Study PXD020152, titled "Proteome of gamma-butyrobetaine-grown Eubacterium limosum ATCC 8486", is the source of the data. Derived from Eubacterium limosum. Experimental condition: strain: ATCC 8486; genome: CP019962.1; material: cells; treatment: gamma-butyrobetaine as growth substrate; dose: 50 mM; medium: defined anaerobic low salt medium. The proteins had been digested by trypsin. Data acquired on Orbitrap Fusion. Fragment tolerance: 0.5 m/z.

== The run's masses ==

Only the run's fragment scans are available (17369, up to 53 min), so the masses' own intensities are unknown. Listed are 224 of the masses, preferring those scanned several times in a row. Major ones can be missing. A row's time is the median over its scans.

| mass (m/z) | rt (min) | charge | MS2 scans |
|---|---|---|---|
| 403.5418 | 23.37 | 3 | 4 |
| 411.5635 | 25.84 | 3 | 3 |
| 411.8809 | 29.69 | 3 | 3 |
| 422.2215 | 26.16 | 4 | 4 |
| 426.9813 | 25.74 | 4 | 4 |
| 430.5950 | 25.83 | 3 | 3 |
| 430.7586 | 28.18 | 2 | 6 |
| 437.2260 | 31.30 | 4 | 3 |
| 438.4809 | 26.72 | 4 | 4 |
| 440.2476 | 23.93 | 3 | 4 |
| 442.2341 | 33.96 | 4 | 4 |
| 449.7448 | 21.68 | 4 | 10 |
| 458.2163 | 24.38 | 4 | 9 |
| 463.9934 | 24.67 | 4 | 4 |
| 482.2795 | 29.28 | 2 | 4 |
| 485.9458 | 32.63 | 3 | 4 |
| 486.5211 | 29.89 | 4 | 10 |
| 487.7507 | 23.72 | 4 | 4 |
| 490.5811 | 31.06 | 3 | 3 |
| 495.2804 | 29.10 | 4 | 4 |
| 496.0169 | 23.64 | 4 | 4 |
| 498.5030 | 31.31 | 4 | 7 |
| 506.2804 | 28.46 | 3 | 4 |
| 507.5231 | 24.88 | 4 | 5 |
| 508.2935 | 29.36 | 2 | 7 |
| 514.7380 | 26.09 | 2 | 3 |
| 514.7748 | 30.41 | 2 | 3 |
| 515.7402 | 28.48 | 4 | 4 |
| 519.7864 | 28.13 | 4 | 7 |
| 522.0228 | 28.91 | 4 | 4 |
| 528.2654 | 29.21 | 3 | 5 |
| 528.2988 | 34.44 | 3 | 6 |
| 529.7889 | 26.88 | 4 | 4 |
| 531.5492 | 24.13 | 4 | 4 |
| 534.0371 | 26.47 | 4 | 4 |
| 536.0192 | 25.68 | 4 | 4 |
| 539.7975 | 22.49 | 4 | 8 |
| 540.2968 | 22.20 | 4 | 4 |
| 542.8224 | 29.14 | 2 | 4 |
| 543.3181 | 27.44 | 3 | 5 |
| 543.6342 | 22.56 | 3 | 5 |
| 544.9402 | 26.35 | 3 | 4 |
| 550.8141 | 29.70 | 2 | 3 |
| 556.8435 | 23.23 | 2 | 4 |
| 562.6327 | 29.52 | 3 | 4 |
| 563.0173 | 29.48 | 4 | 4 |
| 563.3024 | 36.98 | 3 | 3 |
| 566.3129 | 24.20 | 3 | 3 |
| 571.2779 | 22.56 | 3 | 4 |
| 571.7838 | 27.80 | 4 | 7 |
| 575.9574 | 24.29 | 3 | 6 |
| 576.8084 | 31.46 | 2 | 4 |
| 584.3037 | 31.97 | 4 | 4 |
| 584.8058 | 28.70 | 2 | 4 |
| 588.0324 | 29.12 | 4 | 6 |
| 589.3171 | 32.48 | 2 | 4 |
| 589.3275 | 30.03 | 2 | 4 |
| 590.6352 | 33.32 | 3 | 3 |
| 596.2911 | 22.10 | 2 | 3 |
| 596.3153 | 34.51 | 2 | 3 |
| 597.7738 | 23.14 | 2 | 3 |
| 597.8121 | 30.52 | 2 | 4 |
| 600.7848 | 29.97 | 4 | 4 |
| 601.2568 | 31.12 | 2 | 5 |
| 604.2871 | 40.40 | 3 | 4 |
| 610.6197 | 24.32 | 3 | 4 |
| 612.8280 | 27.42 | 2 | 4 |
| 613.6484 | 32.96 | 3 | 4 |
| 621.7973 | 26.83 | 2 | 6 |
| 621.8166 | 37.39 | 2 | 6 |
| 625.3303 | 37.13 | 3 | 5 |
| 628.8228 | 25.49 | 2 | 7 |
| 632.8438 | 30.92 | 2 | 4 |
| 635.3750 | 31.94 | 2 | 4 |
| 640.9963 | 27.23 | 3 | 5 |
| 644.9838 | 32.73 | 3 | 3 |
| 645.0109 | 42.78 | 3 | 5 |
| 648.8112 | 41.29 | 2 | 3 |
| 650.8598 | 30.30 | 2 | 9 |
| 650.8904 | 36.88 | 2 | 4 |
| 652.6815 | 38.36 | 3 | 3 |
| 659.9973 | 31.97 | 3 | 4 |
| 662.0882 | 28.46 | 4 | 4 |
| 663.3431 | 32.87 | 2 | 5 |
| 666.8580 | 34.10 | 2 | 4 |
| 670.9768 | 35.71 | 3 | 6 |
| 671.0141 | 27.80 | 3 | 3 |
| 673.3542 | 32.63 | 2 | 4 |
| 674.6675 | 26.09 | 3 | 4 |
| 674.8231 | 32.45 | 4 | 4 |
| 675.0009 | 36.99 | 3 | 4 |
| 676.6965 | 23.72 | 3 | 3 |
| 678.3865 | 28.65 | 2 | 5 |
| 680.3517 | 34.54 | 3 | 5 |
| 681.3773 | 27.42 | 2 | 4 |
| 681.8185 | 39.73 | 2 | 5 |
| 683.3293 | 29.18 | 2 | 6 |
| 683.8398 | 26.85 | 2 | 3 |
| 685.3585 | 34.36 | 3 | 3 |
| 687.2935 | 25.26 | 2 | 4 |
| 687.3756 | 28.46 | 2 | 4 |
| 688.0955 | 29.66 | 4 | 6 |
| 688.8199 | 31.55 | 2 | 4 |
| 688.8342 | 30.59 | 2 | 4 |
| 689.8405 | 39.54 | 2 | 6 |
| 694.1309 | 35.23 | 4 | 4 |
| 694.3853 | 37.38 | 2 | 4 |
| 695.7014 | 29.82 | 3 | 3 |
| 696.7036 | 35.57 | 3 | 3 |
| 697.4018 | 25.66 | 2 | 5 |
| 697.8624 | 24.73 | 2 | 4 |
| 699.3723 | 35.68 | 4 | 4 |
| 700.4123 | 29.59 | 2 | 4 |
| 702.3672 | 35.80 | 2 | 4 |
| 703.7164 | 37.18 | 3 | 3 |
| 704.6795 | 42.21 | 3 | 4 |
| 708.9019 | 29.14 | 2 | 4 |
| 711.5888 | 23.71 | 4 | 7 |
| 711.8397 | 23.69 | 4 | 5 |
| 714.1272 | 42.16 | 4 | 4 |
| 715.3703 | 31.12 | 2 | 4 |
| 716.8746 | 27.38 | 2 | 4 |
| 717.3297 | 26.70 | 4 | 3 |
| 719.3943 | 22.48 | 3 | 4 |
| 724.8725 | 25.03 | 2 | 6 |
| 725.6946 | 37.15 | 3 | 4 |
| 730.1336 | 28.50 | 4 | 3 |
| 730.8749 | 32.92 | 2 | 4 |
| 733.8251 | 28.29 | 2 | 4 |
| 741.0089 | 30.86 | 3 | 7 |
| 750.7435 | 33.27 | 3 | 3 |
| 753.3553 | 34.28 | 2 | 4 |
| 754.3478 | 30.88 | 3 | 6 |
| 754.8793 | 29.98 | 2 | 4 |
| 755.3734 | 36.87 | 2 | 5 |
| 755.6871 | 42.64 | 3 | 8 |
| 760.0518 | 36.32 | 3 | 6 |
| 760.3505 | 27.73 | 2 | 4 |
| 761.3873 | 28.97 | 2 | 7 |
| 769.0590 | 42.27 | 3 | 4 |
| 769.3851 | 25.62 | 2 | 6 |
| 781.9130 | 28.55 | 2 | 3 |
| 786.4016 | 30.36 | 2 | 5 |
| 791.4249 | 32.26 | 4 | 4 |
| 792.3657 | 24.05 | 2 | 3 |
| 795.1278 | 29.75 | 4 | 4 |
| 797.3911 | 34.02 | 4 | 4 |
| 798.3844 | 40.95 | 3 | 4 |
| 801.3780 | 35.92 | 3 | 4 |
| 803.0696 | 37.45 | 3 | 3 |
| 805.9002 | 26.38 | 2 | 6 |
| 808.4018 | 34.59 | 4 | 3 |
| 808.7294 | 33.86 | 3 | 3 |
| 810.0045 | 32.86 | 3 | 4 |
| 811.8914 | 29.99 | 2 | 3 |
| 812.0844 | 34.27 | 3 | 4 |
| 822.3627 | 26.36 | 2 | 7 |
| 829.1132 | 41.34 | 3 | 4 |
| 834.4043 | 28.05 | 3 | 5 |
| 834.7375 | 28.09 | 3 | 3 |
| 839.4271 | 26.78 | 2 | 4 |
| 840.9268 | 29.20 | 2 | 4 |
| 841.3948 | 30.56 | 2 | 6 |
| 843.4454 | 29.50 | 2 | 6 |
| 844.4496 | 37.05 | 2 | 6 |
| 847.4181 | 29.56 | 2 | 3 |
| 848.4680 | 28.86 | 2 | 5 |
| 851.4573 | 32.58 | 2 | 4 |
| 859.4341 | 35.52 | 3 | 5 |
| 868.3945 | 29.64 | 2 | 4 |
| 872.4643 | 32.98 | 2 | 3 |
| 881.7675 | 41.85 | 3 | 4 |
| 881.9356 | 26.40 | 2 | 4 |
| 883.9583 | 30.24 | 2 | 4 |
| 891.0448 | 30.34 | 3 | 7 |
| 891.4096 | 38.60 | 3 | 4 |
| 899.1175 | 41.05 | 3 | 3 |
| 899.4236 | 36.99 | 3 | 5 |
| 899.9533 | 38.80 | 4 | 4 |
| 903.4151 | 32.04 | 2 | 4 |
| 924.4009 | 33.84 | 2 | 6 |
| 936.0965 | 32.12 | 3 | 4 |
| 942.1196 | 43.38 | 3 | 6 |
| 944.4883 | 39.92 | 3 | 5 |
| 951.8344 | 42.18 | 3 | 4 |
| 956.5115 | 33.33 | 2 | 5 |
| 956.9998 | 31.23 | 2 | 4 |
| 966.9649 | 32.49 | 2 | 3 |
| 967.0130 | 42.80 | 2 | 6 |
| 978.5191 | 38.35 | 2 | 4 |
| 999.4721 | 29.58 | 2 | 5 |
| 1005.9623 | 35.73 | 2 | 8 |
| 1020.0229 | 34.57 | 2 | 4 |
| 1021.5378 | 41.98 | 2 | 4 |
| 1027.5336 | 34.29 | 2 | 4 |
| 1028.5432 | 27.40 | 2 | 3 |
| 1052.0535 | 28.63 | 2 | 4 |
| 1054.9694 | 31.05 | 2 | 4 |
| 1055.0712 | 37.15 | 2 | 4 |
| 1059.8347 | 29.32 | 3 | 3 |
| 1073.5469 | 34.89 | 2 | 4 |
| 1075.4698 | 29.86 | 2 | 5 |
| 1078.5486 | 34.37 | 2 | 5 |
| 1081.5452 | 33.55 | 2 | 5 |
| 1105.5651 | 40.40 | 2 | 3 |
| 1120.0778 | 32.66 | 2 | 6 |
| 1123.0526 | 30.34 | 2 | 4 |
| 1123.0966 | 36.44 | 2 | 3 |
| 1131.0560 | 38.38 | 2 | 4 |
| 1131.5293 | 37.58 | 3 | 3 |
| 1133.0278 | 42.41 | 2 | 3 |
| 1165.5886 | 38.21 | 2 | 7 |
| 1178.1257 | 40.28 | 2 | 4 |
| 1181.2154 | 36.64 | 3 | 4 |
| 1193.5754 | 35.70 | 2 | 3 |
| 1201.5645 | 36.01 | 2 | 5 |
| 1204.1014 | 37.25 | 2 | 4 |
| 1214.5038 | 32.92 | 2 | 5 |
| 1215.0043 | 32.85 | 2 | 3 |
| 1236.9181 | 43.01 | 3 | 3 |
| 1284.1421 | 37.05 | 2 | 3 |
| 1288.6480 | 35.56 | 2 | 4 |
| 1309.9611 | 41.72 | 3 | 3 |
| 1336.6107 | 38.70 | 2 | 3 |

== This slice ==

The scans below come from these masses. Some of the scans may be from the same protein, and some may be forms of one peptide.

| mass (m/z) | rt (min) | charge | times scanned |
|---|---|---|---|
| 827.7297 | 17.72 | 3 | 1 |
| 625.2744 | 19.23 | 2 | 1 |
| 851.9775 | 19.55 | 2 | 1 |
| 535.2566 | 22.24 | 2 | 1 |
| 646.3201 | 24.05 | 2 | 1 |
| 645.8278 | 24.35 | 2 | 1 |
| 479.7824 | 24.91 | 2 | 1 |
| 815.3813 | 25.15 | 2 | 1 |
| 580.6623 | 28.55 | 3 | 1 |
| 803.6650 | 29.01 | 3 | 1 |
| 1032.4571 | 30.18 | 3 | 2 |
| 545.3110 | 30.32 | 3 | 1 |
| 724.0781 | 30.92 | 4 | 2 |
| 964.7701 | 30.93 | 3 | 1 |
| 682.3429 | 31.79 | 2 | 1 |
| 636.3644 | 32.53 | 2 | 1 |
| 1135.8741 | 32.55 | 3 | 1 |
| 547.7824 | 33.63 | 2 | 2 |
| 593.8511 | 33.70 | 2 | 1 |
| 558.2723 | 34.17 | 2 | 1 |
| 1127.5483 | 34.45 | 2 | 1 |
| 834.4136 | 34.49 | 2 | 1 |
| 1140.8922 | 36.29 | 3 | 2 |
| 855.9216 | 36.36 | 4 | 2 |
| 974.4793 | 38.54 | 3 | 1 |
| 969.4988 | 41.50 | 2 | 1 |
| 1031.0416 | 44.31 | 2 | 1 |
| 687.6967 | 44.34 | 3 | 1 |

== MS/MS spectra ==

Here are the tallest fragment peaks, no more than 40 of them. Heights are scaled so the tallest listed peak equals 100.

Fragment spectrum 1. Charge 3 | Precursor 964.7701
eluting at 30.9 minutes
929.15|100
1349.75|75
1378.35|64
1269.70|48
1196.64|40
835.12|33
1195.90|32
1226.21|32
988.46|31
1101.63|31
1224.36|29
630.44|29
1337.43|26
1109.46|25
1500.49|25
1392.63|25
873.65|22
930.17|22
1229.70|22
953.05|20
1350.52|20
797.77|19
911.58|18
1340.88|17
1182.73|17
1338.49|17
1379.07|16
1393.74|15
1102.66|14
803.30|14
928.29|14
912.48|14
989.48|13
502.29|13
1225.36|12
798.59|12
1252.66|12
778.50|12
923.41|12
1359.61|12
Match: HGC[+57.0215]SSEQC[+57.0215]YDLYYQLDQDKLTIR
P(correct): 0.99
Protein: ATP-binding protein (B2M23_11785, A0AAC9QUU1)
Peak assignments: 502.29: y4, 630.44: y5, 778.50: y12(2+), 797.77: b19(3+), 835.12: y13(2+), 928.29: b8-H2O, 953.05: b15(2+), 988.46: y8, 989.48: y8 iso1, 1101.63: y9, 1102.66: y9 iso1, 1182.73: y18(2+), 1195.90: b19(2+), 1224.36: b10, 1225.36: b10 iso1, 1226.21: y19(2+), 1229.70: y10, 1252.66: b20(2+), 1269.70: y20(2+), 1337.43: b11, 1338.49: b11 iso1, 1349.75: y21(2+), 1359.61: b22(2+), 1378.35: y22(2+), 1392.63: y11, 1393.74: y11 iso1, 1500.49: b12

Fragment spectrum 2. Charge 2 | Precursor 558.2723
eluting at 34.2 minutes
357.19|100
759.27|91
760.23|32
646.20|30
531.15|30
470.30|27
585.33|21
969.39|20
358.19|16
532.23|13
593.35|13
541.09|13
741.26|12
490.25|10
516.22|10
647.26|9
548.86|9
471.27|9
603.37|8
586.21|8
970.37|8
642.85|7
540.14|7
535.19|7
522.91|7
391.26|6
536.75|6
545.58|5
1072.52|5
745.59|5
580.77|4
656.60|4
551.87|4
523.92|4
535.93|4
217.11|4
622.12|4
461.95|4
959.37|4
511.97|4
Match: DTWGADIPIQ
P(correct): 0.99
Protein: SipW-cognate class signal peptide (ELLFYP34_02521, A0A6N3BF52)
Peak assignments: 217.11: b2, 357.19: y3, 358.19: y3 iso1, 470.30: y4, 471.27: y4 iso1, 531.15: b5, 532.23: b5 iso1, 585.33: y5, 586.21: y5 iso1, 646.20: b6, 647.26: b6 iso1, 741.26: b7-H2O, 759.27: b7, 760.23: b7 iso1, 969.39: b9, 970.37: b9 iso1

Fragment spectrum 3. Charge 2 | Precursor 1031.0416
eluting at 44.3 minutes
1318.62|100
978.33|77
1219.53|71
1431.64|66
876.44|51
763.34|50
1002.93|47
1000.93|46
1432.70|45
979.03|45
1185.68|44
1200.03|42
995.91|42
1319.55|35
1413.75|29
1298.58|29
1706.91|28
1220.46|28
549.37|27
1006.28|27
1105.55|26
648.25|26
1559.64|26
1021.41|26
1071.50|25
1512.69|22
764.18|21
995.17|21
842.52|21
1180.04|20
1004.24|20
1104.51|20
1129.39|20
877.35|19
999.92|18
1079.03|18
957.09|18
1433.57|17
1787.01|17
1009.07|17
Match: IGLAFQIVDDILDVTGDEK
P(correct): 0.99
Protein: Farnesyl diphosphate synthase (B2M23_08985, A0AAC9W342)
Peak assignments: 549.37: y5, 648.25: y6, 763.34: y7, 764.18: y7 iso1, 842.52: b8, 876.44: y8, 877.35: y8 iso1, 1104.51: y10, 1185.68: b11, 1219.53: y11, 1220.46: y11 iso1, 1298.58: b12, 1318.62: y12, 1319.55: y12 iso1, 1413.75: b13, 1431.64: y13, 1432.70: y13 iso1, 1512.69: b14, 1559.64: y14, 1706.91: y15

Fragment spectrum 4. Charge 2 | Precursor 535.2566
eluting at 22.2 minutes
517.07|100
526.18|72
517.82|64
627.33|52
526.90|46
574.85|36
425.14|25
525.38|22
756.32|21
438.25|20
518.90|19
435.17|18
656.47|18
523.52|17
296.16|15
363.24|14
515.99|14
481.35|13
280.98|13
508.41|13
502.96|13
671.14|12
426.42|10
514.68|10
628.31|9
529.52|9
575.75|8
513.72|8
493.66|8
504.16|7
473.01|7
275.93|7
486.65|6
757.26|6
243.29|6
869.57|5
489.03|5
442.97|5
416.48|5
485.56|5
Match: EALETYSEK
P(correct): 0.99
Protein: Farnesyl diphosphate synthase (B2M23_08985, A0AAC9W342)
Peak assignments: 275.93: y2, 296.16: b3-H2O, 363.24: y3, 425.14: b4-H2O, 435.17: y7(2+), 442.97: b4, 627.33: y5, 628.31: y5 iso1, 756.32: y6, 757.26: y6 iso1, 869.57: y7

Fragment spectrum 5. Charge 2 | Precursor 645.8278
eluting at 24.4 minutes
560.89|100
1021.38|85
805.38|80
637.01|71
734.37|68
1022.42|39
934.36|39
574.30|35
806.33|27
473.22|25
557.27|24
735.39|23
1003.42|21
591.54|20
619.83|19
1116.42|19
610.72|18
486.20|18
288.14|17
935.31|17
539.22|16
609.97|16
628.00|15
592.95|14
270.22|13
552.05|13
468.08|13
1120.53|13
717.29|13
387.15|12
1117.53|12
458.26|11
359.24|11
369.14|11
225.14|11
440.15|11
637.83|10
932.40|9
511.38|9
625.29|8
Match: VAVSEAC[+57.0215]TNALR
P(correct): 0.99
Protein: ATP-binding protein (B2M23_11785, A0AAC9QUU1)
Peak assignments: 270.22: b3, 288.14: y2, 359.24: y3, 458.26: a5, 468.08: b5-H2O or y8(2+), 473.22: y4, 486.20: b5, 511.38: y9(2+), 539.22: b6-H2O, 557.27: b6, 560.89: y10(2+), 574.30: y5, 637.01: p-H2O(2+), 717.29: b7, 734.37: y6, 735.39: y6 iso1, 805.38: y7, 806.33: y7 iso1, 932.40: b9, 934.36: y8, 935.31: y8 iso1, 1003.42: b10, 1021.38: y9, 1022.42: y9 iso1, 1116.42: b11, 1117.53: b11 iso1, 1120.53: y10

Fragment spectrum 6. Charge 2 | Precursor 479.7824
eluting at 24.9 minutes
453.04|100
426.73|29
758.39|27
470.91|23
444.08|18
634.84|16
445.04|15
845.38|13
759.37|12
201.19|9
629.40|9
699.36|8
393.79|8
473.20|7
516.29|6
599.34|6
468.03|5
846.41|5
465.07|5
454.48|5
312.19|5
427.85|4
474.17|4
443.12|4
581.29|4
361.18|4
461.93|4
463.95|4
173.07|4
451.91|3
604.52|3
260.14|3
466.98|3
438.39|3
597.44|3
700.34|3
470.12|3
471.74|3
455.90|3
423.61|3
Match: ISEINAAIK
P(correct): 0.99
Protein: Bacteriophage T5 Orf172 DNA-binding domain-containing protein (B2M23_11170, A0AAC9QV25)
Peak assignments: 173.07: a2, 201.19: b2, 260.14: y2, 312.19: b3-H2O, 443.12: b4, 470.91: p-H2O(2+), 516.29: y5, 629.40: y6, 699.36: b7, 700.34: b7 iso1, 758.39: y7, 759.37: y7 iso1, 845.38: y8, 846.41: y8 iso1

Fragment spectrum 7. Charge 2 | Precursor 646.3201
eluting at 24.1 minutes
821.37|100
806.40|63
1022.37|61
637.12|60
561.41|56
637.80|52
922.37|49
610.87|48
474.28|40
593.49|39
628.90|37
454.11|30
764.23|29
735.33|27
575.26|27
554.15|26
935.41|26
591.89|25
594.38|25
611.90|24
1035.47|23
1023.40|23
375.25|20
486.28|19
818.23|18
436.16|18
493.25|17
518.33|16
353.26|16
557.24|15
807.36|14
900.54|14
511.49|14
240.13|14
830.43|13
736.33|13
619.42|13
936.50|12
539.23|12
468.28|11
Match: VAVSEAC[+57.0215]TN[+0.9840]ALR
P(correct): 0.95
Protein: ATP-binding protein (B2M23_11785, A0AAC9QUU1)
Peak assignments: 468.28: b5-H2O, 474.28: y4, 486.28: b5, 539.23: b6-H2O, 557.24: b6, 561.41: y10(2+), 575.26: y5, 637.12: p-H2O(2+), 735.33: y6, 736.33: y6 iso1, 806.40: y7, 807.36: y7 iso1, 818.23: b8, 935.41: y8, 936.50: y8 iso1, 1022.37: y9, 1023.40: y9 iso1

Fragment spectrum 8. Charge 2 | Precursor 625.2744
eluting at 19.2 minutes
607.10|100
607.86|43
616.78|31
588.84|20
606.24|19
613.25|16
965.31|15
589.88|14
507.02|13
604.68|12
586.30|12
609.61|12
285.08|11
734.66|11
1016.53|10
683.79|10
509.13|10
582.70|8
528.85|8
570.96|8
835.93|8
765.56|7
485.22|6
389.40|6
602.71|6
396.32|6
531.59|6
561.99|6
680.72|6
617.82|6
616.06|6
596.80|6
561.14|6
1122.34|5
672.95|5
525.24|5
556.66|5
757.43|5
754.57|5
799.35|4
Match: HFEAHYC[+57.0215]ASK
P(correct): 0.99
Protein: Lactate utilization protein (B2M23_00975, A0AAC9QRI2)
Peak assignments: 285.08: b2, 396.32: b3-H2O, 485.22: b4, 556.66: y9(2+), 757.43: a6, 965.31: y8, 1016.53: b8

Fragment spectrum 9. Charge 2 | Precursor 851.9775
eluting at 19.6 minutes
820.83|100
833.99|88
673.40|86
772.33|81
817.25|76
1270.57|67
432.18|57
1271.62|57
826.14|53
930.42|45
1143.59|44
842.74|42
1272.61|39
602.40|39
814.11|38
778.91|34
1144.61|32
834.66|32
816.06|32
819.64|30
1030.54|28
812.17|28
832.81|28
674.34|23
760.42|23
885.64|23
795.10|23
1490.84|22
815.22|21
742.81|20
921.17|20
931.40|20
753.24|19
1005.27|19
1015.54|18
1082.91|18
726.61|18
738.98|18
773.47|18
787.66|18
Match: no confident match

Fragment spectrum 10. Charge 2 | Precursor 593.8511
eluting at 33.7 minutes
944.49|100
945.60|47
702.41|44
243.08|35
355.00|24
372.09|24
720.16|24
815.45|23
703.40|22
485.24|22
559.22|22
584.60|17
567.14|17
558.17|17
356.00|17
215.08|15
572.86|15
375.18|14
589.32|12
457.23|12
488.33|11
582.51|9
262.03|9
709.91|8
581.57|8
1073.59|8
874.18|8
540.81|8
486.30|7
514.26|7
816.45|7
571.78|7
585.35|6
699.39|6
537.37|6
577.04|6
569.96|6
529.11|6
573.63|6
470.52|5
Match: IEEIITILDK
P(correct): 0.99
Protein: Copper-sensing transcriptional repressor CsoR (B2M23_18895, A0AAC9QXF1)
Peak assignments: 215.08: a2, 243.08: b2, 262.03: y2, 372.09: b3, 375.18: y3, 457.23: a4, 485.24: b4, 486.30: b4 iso1, 488.33: y4, 537.37: y9(2+), 589.32: y5, 699.39: b6, 702.41: y6, 703.40: y6 iso1, 815.45: y7, 816.45: y7 iso1, 944.49: y8, 945.60: y8 iso1, 1073.59: y9

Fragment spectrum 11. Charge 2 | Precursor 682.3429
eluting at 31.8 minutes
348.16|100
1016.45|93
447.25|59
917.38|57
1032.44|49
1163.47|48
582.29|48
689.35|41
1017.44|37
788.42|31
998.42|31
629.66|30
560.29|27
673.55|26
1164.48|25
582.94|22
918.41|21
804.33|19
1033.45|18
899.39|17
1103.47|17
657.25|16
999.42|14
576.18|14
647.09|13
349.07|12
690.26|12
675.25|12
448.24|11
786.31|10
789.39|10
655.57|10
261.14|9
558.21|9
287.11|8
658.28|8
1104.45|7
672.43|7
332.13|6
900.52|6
Match: SLMDEVEIVSNK
P(correct): 0.99
Protein: ATP-binding protein (B2M23_11785, A0AAC9QUU1)
Peak assignments: 261.14: y2, 332.13: b3, 348.16: y3, 447.25: y4, 448.24: y4 iso1, 558.21: b5-H2O, 560.29: y5, 576.18: b5, 582.29: y10(2+), 657.25: b6-H2O, 672.43: y6-NH3, 673.55: p-H2O(2+), 675.25: b6, 689.35: y6, 690.26: y6 iso1, 786.31: b7-H2O, 788.42: y7, 789.39: y7 iso1, 804.33: b7, 899.39: b8-H2O or y8-H2O, 917.38: y8 or b8, 998.42: b9-H2O, 999.42: b9-H2O iso1, 1016.45: b9, 1017.44: b9 iso1, 1032.44: y9, 1033.45: y9 iso1, 1103.47: b10, 1104.45: b10 iso1, 1163.47: y10, 1164.48: y10 iso1

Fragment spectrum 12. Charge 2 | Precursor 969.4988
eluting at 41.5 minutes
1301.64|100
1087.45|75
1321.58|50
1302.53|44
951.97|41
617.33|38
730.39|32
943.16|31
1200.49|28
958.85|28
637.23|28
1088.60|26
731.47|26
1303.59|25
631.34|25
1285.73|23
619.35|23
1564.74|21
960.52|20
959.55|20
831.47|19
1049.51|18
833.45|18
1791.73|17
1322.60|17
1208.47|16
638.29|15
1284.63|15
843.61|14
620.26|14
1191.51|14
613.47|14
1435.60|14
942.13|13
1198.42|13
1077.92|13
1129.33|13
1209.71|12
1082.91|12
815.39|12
Match: EFFNVTLDEIINEVQK
P(correct): 0.99
Protein: Bacteriophage T5 Orf172 DNA-binding domain-containing protein (B2M23_11170, A0AAC9QV25)
Peak assignments: 617.33: y5, 619.35: b5-H2O, 637.23: b5, 638.29: b5 iso1, 730.39: y6, 831.47: y14(2+), 833.45: b7-H2O, 843.61: y7, 960.52: p-H2O(2+), 1087.45: y9, 1088.60: y9 iso1, 1191.51: b10-NH3, 1200.49: y10, 1208.47: b10, 1284.63: y11-NH3, 1301.64: y11, 1302.53: y11 iso1, 1321.58: b11, 1322.60: b11 iso1, 1435.60: b12, 1564.74: b13, 1791.73: b15

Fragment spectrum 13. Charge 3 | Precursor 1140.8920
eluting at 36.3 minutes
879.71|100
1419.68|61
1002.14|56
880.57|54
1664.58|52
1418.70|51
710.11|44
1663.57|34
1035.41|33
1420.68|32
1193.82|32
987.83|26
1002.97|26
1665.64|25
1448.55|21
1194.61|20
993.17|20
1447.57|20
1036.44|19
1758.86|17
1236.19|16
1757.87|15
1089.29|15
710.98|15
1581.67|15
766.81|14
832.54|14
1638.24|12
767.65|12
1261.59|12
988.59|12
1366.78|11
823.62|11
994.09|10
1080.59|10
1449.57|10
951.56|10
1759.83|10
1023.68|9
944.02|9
Match: VEDRGEGYEPESVSEPELPGNQAGGFGLFIIK
P(correct): 0.90
Protein: ATP-binding protein (B2M23_11785, A0AAC9QUU1)
Peak assignments: 710.11: y14(2+), 832.54: b15(2+), 879.71: y17(2+), 944.02: y18(2+), 951.56: y9, 987.83: y19(2+), 1002.14: b18(2+), 1035.41: b9, 1036.44: b9 iso1, 1080.59: y21(2+), 1193.82: y23(2+), 1261.59: b11, 1418.70: y14, 1447.57: b13, 1448.55: b13 iso1, 1581.67: b30(2+), 1638.24: b31(2+), 1663.57: b15, 1757.87: y17, 1758.86: y17 iso1

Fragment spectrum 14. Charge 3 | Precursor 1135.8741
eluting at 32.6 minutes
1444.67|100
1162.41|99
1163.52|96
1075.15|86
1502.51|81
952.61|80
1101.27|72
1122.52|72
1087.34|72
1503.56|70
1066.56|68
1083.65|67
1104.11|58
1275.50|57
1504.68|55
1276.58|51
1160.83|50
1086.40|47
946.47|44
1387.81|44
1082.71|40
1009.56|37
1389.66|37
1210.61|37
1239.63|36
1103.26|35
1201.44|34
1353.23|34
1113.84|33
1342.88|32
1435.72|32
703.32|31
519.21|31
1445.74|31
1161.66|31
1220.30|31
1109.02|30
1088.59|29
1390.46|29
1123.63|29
Match: ALSYLAHSSGVN[+0.9840]GMIGGQTGDILSENEAINEEK
P(correct): 0.80
Protein: Farnesyl diphosphate synthase (B2M23_08985, A0AAC9W342), if the peptide is right
Peak assignments: 519.21: y4, 703.32: y6, 946.47: y8, 952.61: y18(2+), 1009.56: b21(2+), 1086.40: b11, 1103.26: y21(2+), 1122.52: b23(2+), 1160.83: y22(2+), 1162.41: y10, 1201.44: b12, 1275.50: y11, 1276.58: y11 iso1, 1387.81: b28(2+), 1389.66: b14, 1390.46: b14 iso1, 1444.67: b29(2+), 1502.51: b15

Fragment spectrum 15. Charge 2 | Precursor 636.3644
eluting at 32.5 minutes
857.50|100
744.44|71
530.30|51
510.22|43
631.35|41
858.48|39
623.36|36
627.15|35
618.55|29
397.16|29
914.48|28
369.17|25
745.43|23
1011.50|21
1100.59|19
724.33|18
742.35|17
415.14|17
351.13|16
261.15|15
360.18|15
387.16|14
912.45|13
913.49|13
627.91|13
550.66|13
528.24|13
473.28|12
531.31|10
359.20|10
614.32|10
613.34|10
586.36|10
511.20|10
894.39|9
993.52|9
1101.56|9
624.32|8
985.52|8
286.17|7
Match: EDGILLTGLVNK
P(correct): 0.99
Protein: DRTGG domain-containing protein (B2M23_11890, A0AAC9W3E9)
Peak assignments: 261.15: y2, 360.18: y3, 387.16: a4, 397.16: b4-H2O, 415.14: b4, 473.28: y4, 510.22: b5-H2O, 511.20: b5-H2O iso1, 528.24: b5, 530.30: y5, 531.31: y5 iso1, 613.34: y6-H2O or a6, 614.32: y6-NH3, 623.36: b6-H2O, 624.32: b6-H2O iso1, 627.15: p-H2O(2+), 631.35: y6, 724.33: b7-H2O, 742.35: b7, 744.44: y7, 745.43: y7 iso1, 857.50: y8, 858.48: y8 iso1, 894.39: b9-H2O, 912.45: b9, 993.52: b10-H2O, 1011.50: b10

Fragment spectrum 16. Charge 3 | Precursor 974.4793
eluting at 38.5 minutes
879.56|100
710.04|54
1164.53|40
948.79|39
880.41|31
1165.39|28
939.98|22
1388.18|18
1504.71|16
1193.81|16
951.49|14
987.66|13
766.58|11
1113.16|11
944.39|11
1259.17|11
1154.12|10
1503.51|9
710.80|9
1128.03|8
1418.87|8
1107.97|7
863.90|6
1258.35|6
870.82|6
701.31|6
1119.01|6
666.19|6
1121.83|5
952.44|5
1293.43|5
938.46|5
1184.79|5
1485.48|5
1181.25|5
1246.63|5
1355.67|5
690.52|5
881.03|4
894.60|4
Relative to scan 13, this peptide measures about 499.24 Da lighter. The peaks in common include that scan's y9, y14, y14(2+), y17(2+), y18(2+), y19(2+) and y23(2+). Moved by the same mass, divided by the ion's charge: scan 13's b15 to 1164.53 (b11 here), b31(2+) to 1388.18 (b27(2+) here).
Match: GEGYEPESVSEPELPGNQAGGFGLFIIK
P(correct): 0.90
Protein: ATP-binding protein (B2M23_11785, A0AAC9QUU1)
Peak assignments: 690.52: y6, 710.04: y14(2+), 766.58: y15(2+), 879.56: y17(2+), 894.60: y8, 944.39: y18(2+), 951.49: y9, 952.44: y9 iso1, 987.66: y19(2+), 1164.53: b11, 1165.39: b11 iso1, 1184.79: y23-H2O(2+), 1193.81: y23(2+), 1258.35: y24(2+), 1388.18: b27(2+), 1418.87: y14, 1503.51: b14

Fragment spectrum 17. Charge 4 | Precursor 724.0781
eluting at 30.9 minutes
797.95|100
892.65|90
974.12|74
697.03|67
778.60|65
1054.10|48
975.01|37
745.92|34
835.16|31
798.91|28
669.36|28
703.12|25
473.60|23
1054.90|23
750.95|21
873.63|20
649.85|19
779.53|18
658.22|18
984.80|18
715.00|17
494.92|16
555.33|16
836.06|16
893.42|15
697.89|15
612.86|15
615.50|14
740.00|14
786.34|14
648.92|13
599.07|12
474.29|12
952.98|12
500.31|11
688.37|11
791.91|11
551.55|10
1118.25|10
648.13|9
Match: HGC[+57.0215]SSEQC[+57.0215]YDLYYQLDQDKLTIR selected as M+1
P(correct): 0.90
Protein: ATP-binding protein (B2M23_11785, A0AAC9QUU1)
Peak assignments: 494.92: y8(2+), 555.33: b9(2+), 612.86: b10(2+), 615.50: y10(2+), 658.22: b6, 669.36: b11(2+), 697.03: y11(2+), 745.92: y17(3+), 750.95: b12(2+), 778.60: y12(2+), 786.34: b7, 797.95: b19(3+), 835.16: y13(2+), 873.63: y7, 892.65: y14(2+), 952.98: b15(2+), 974.12: y15(2+), 1054.10: y16(2+), 1118.25: y17(2+)

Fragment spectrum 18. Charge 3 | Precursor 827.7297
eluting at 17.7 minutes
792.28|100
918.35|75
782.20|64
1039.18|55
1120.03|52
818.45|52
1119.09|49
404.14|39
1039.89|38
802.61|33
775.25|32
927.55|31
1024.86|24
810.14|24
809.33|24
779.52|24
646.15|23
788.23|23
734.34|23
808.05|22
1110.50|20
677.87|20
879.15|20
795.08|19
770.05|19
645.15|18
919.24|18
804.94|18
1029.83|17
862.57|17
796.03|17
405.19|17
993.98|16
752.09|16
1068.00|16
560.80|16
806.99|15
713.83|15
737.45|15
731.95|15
Match: no confident match

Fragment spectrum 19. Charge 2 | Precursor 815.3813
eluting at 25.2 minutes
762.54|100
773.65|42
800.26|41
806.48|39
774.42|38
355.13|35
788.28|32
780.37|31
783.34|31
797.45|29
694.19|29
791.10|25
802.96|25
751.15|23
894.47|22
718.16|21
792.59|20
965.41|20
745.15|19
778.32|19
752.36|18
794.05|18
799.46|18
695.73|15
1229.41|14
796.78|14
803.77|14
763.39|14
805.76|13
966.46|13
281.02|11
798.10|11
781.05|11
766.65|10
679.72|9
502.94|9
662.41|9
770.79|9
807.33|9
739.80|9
Match: LTGEYTASINC[+57.0215]ASSR
P(correct): 0.90
Protein: FGGY-family carbohydrate kinase (PTZ04_09380, A0ABT5USJ1)
Peak assignments: 679.72: y12(2+), 694.19: y6, 718.16: b7-H2O, 806.48: p-H2O(2+), 894.47: y8, 965.41: y9, 966.46: y9 iso1, 1229.41: y11

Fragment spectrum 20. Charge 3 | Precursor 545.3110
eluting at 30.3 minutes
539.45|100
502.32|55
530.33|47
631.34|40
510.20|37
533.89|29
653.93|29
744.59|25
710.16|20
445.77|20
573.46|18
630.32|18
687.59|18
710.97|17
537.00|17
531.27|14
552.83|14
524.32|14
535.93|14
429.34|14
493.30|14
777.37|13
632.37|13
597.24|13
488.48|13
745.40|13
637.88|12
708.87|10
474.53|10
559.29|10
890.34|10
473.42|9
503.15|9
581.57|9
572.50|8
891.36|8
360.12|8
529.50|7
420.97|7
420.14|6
Compared with scan 15, the neutral mass is about 362.20 Da heavier. The peaks in common include scan 15's y3, y4, y5 and y6. Moved by the same mass: that scan's b4 to 777.37 (b7 here), b5 to 890.34 (b8 here).
Match: YAKEDGILLTGLVNK
P(correct): 0.99
Protein: DRTGG domain-containing protein (B2M23_11890, A0AAC9W3E9)
Peak assignments: 360.12: y3, 420.14: y8-H2O(2+), 429.34: y8(2+), 445.77: b8(2+), 473.42: y4, 502.32: b9(2+), 530.33: y5, 531.27: y5 iso1, 539.45: p-H2O(3+), 552.83: b10(2+), 581.57: b11(2+), 631.34: y6, 632.37: y6 iso1, 637.88: b12(2+), 687.59: b13(2+), 744.59: b14(2+) or y7, 777.37: b7, 890.34: b8

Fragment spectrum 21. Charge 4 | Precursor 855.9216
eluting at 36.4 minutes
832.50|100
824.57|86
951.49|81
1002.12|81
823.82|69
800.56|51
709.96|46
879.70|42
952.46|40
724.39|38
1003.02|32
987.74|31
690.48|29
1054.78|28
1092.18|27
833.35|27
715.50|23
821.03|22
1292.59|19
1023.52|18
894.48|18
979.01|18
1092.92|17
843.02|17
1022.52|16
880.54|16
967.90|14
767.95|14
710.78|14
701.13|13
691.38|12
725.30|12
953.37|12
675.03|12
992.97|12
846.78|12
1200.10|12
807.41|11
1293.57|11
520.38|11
The same neutral mass as scan 13, in a different charge state and at about the same time. Recurring here: scan 13's b15(2+), b18(2+), y9, y14(2+), y17(2+) and y19(2+).
Match: VEDRGEGYEPESVSEPELPGNQAGGFGLFIIK
P(correct): 0.90
Protein: ATP-binding protein (B2M23_11785, A0AAC9QUU1)
Peak assignments: 520.38: y4, 675.03: b12(2+), 690.48: y6, 691.38: y6 iso1, 709.96: y14(2+), 724.39: b13(2+), 767.95: b14(2+), 832.50: b15(2+), 879.70: y17(2+), 894.48: y8, 951.49: y9, 952.46: y9 iso1, 987.74: y19(2+), 992.97: b18-H2O(2+), 1002.12: b18(2+), 1022.52: y10, 1200.10: b22(2+), 1292.59: b25(2+)

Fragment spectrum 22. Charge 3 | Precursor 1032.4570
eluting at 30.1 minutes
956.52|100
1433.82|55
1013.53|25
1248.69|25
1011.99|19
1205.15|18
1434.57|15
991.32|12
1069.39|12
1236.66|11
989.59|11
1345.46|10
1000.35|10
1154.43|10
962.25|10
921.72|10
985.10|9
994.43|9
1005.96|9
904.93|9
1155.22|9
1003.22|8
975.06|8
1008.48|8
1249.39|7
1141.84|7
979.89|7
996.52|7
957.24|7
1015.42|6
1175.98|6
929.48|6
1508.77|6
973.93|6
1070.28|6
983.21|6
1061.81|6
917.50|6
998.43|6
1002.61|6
Match: QTPC[+57.0215]LSTGIC[+57.0215]GDC[+57.0215]HSADC[+57.0215]IC[+57.0215]SNIVITR
P(correct): 0.90
Protein: Lactate utilization protein (B2M23_00975, A0AAC9QRI2)
Peak assignments: 956.52: y25(3+), 989.59: y17(2+), 1069.39: y18(2+), 1154.43: y20(2+), 1205.15: y21(2+), 1248.69: y22(2+), 1433.82: y25(2+), 1508.77: y13

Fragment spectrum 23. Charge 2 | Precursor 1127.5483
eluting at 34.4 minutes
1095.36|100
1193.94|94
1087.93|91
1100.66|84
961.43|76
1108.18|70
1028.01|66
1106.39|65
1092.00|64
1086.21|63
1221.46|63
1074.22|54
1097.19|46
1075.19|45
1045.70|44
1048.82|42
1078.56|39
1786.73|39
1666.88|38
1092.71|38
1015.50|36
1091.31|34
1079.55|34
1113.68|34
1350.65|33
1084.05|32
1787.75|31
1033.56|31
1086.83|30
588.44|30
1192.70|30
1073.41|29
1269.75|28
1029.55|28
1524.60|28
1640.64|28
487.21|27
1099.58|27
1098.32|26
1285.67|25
Match: GTPIVFC[+57.0215]EEPYPLYTPASGR
P(correct): 0.90
Protein: FGGY-family carbohydrate kinase (PTZ04_09380, A0ABT5USJ1)
Peak assignments: 487.21: y5, 588.44: y6, 961.43: y9, 1221.46: y11, 1350.65: y12, 1786.73: y15, 1787.75: y15 iso1

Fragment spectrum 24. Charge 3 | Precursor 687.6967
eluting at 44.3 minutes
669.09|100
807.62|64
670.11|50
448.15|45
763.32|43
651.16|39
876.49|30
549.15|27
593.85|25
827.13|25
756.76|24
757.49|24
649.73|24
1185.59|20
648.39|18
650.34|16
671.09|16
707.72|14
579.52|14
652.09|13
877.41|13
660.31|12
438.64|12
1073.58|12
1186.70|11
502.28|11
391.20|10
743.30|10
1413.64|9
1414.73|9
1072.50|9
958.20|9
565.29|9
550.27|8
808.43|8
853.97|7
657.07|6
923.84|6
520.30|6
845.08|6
The same neutral mass as scan 3, in a different charge state and at about the same time. Shared peaks include scan 3's b11, b13, y5, y6, y7 and y8.
Match: IGLAFQIVDDILDVTGDEK
P(correct): 0.99
Protein: Farnesyl diphosphate synthase (B2M23_08985, A0AAC9W342)
Peak assignments: 391.20: y3, 438.64: y8(2+), 448.15: y4, 502.28: b5, 549.15: y5, 550.27: y5 iso1, 648.39: y6, 649.73: b12(2+), 660.31: y12(2+), 743.30: b7, 756.76: b14(2+), 763.32: y7, 807.62: b15(2+), 827.13: b16-H2O(2+), 845.08: y15-H2O(2+), 853.97: y15(2+), 876.49: y8, 877.41: y8 iso1, 958.20: b18(2+), 1072.50: b10, 1185.59: b11, 1186.70: b11 iso1, 1413.64: b13, 1414.73: b13 iso1

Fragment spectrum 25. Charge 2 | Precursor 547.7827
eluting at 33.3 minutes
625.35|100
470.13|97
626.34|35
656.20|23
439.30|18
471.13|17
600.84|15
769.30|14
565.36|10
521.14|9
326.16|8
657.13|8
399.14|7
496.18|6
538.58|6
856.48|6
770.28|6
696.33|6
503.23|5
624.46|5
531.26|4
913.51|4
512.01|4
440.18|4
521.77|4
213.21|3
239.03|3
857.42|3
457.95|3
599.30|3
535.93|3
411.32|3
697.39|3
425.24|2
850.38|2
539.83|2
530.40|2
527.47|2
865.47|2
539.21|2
Match: VILIGEAC[+57.0215]GY
P(correct): 0.99
Protein: Lactate utilization protein (B2M23_00975, A0AAC9QRI2)
Peak assignments: 213.21: b2, 239.03: y2, 326.16: b3, 399.14: y3, 411.32: a4, 439.30: b4, 440.18: b4 iso1, 470.13: y4, 471.13: y4 iso1, 496.18: b5, 599.30: y5, 625.35: b6, 626.34: b6 iso1, 656.20: y6, 657.13: y6 iso1, 696.33: b7, 697.39: b7 iso1, 769.30: y7, 770.28: y7 iso1, 856.48: b8, 857.42: b8 iso1, 913.51: b9

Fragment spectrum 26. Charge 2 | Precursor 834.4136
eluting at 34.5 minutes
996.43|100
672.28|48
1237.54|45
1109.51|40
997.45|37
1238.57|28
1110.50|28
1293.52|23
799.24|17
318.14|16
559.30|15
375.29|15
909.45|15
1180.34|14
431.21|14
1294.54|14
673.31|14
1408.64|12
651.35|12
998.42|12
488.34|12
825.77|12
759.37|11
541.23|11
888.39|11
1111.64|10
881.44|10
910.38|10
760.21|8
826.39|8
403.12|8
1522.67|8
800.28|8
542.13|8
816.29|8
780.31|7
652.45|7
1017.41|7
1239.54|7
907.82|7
Match: AMDIQISEEYLDLK
P(correct): 0.99
Protein: Bacteriophage T5 Orf172 DNA-binding domain-containing protein (B2M23_11170, A0AAC9QV25)
Peak assignments: 318.14: b3, 375.29: y3, 403.12: a4, 431.21: b4, 488.34: y4, 541.23: b5-H2O, 559.30: b5, 651.35: y5, 672.28: b6, 673.31: b6 iso1, 759.37: b7, 780.31: y6, 826.39: p-NH3(2+), 888.39: b8, 909.45: y7, 910.38: y7 iso1, 996.43: y8, 997.45: y8 iso1, 1017.41: b9, 1109.51: y9, 1110.50: y9 iso1, 1237.54: y10, 1238.57: y10 iso1, 1293.52: b11, 1294.54: b11 iso1, 1408.64: b12

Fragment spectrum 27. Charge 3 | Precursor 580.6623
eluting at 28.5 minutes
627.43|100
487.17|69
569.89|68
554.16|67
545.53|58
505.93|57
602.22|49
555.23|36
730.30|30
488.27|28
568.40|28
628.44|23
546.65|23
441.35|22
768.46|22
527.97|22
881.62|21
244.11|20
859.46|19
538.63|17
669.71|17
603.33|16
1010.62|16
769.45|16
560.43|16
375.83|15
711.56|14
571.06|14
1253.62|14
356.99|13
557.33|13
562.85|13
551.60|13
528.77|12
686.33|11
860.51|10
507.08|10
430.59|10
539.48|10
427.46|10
Match: KIVNITVLEQDPASGR
P(correct): 0.99
Protein: SipW-cognate class signal peptide (ELLFYP34_02521, A0A6N3BF52)
Peak assignments: 244.11: y5(2+), 430.59: y8(2+), 441.35: b8(2+), 487.17: y5, 488.27: y5 iso1, 505.93: b9(2+), 568.40: b5, 569.89: b10(2+), 602.22: y6, 603.33: y6 iso1, 627.43: b11(2+), 711.56: b13(2+), 730.30: y7, 768.46: b7, 859.46: y8, 860.51: y8 iso1, 881.62: b8, 1010.62: b9, 1253.62: b11

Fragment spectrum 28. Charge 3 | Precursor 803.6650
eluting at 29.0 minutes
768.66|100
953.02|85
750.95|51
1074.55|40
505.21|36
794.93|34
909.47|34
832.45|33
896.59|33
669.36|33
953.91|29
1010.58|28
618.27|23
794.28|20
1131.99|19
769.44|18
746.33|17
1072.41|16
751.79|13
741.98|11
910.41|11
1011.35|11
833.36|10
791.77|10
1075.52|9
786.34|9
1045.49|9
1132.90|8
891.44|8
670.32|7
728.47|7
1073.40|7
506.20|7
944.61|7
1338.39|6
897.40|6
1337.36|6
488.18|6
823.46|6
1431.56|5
Compared with scan 1, the neutral mass is about 483.32 Da lighter. Shared peaks include scan 1's b11 and b15(2+). Shifted by that mass, divided by the ion's charge: scan 1's b20(2+) to 1010.58 (b16(2+) here), y8 to 505.21 (y4 here), y9 to 618.27 (y5 here), y10 to 746.33 (y6 here), y11 to 909.47 (y7 here).
Match: HGC[+57.0215]SSEQC[+57.0215]YDLYYQLDQDK
P(correct): 0.99
Protein: ATP-binding protein (B2M23_11785, A0AAC9QUU1)
Peak assignments: 488.18: y4-NH3, 505.21: y4, 506.20: y4 iso1, 618.27: y5, 669.36: b11(2+), 728.47: y6-H2O, 741.98: b12-H2O(2+), 746.33: y6, 750.95: b12(2+), 786.34: b7, 823.46: b13-H2O(2+), 832.45: b13(2+), 891.44: y7-H2O, 896.59: b14(2+), 909.47: y7, 910.41: y7 iso1, 953.02: b15(2+), 1010.58: b16(2+), 1072.41: y8, 1073.40: y8 iso1, 1074.55: b17(2+), 1131.99: b18(2+), 1337.36: b11

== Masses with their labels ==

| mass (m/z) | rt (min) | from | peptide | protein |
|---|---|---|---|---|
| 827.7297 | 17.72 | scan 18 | unassigned | - |
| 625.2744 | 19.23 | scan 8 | HFEAHYC[+57.0215]ASK | Lactate utilization protein (A0AAC9QRI2) |
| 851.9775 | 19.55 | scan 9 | unassigned | - |
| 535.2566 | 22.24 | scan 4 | EALETYSEK | Farnesyl diphosphate synthase (A0AAC9W342) |
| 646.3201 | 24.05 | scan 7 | VAVSEAC[+57.0215]TN[+0.9840]ALR | ATP-binding protein (A0AAC9QUU1) |
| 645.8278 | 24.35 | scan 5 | VAVSEAC[+57.0215]TNALR | ATP-binding protein (A0AAC9QUU1) |
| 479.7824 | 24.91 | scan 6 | ISEINAAIK | Bacteriophage T5 Orf172 DNA-binding domain-containing protein (A0AAC9QV25) |
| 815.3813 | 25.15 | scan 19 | LTGEYTASINC[+57.0215]ASSR | FGGY-family carbohydrate kinase (A0ABT5USJ1) |
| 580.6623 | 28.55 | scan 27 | KIVNITVLEQDPASGR | SipW-cognate class signal peptide (A0A6N3BF52) |
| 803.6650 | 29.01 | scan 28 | HGC[+57.0215]SSEQC[+57.0215]YDLYYQLDQDK | ATP-binding protein (A0AAC9QUU1) |
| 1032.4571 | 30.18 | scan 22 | QTPC[+57.0215]LSTGIC[+57.0215]GDC[+57.0215]HSADC[+57.0215]IC[+57.0215]SNIVITR | Lactate utilization protein (A0AAC9QRI2) |
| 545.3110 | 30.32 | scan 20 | YAKEDGILLTGLVNK | DRTGG domain-containing protein (A0AAC9W3E9) |
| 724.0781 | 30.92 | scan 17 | HGC[+57.0215]SSEQC[+57.0215]YDLYYQLDQDKLTIR selected as M+1 | ATP-binding protein (A0AAC9QUU1) |
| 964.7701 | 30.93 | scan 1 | HGC[+57.0215]SSEQC[+57.0215]YDLYYQLDQDKLTIR | ATP-binding protein (A0AAC9QUU1) |
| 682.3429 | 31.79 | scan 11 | SLMDEVEIVSNK | ATP-binding protein (A0AAC9QUU1) |
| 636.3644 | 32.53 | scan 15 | EDGILLTGLVNK | DRTGG domain-containing protein (A0AAC9W3E9) |
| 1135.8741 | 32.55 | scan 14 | ALSYLAHSSGVN[+0.9840]GMIGGQTGDILSENEAINEEK (uncertain) | Farnesyl diphosphate synthase (A0AAC9W342), if the peptide is right |
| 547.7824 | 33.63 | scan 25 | VILIGEAC[+57.0215]GY | Lactate utilization protein (A0AAC9QRI2) |
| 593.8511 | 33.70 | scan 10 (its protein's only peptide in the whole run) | IEEIITILDK | Copper-sensing transcriptional repressor CsoR (A0AAC9QXF1) (rests on one peptide) |
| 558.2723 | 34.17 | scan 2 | DTWGADIPIQ | SipW-cognate class signal peptide (A0A6N3BF52) |
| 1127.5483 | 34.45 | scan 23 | GTPIVFC[+57.0215]EEPYPLYTPASGR | FGGY-family carbohydrate kinase (A0ABT5USJ1) |
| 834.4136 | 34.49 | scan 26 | AMDIQISEEYLDLK | Bacteriophage T5 Orf172 DNA-binding domain-containing protein (A0AAC9QV25) |
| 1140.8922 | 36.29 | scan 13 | VEDRGEGYEPESVSEPELPGNQAGGFGLFIIK | ATP-binding protein (A0AAC9QUU1) |
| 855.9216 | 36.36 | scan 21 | VEDRGEGYEPESVSEPELPGNQAGGFGLFIIK | ATP-binding protein (A0AAC9QUU1) |
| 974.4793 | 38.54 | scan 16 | GEGYEPESVSEPELPGNQAGGFGLFIIK | ATP-binding protein (A0AAC9QUU1) |
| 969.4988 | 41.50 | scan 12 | EFFNVTLDEIINEVQK | Bacteriophage T5 Orf172 DNA-binding domain-containing protein (A0AAC9QV25) |
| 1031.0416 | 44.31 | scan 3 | IGLAFQIVDDILDVTGDEK | Farnesyl diphosphate synthase (A0AAC9W342) |
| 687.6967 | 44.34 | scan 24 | IGLAFQIVDDILDVTGDEK | Farnesyl diphosphate synthase (A0AAC9W342) |

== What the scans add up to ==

- Scans 1, 5, 7, 11, 13, 16, 17, 21 and 28: 6 peptides of ATP-binding protein (B2M23_11785, A0AAC9QUU1). These scans cover residues 54-132 of its 146 residues.
- Scans 2 and 27: 2 peptides of SipW-cognate class signal peptide (ELLFYP34_02521, A0A6N3BF52). These scans cover residues 44-59 and 202-211 of its 211 residues.
- Scans 3, 4 and 24: 2 peptides of Farnesyl diphosphate synthase (B2M23_08985, A0AAC9W342). These scans cover residues 207-234 of its 297 residues. Scan 14 may belong here too.
- Scans 6, 12 and 26: 3 peptides of Bacteriophage T5 Orf172 DNA-binding domain-containing protein (B2M23_11170, A0AAC9QV25). These scans cover residues 216-229, 314-322 and 411-426 of its 457 residues.
- Scans 8, 22 and 25: 3 peptides of Lactate utilization protein (B2M23_00975, A0AAC9QRI2). These scans cover residues 23-32, 166-192 and 202-211 of its 211 residues.
- Scans 15 and 20: 2 peptides of DRTGG domain-containing protein (B2M23_11890, A0AAC9W3E9). These scans cover residues 40-54 of its 119 residues.
- Scans 19 and 23: 2 peptides of FGGY-family carbohydrate kinase (PTZ04_09380, A0ABT5USJ1). These scans cover residues 26-45 and 168-182 of its 513 residues.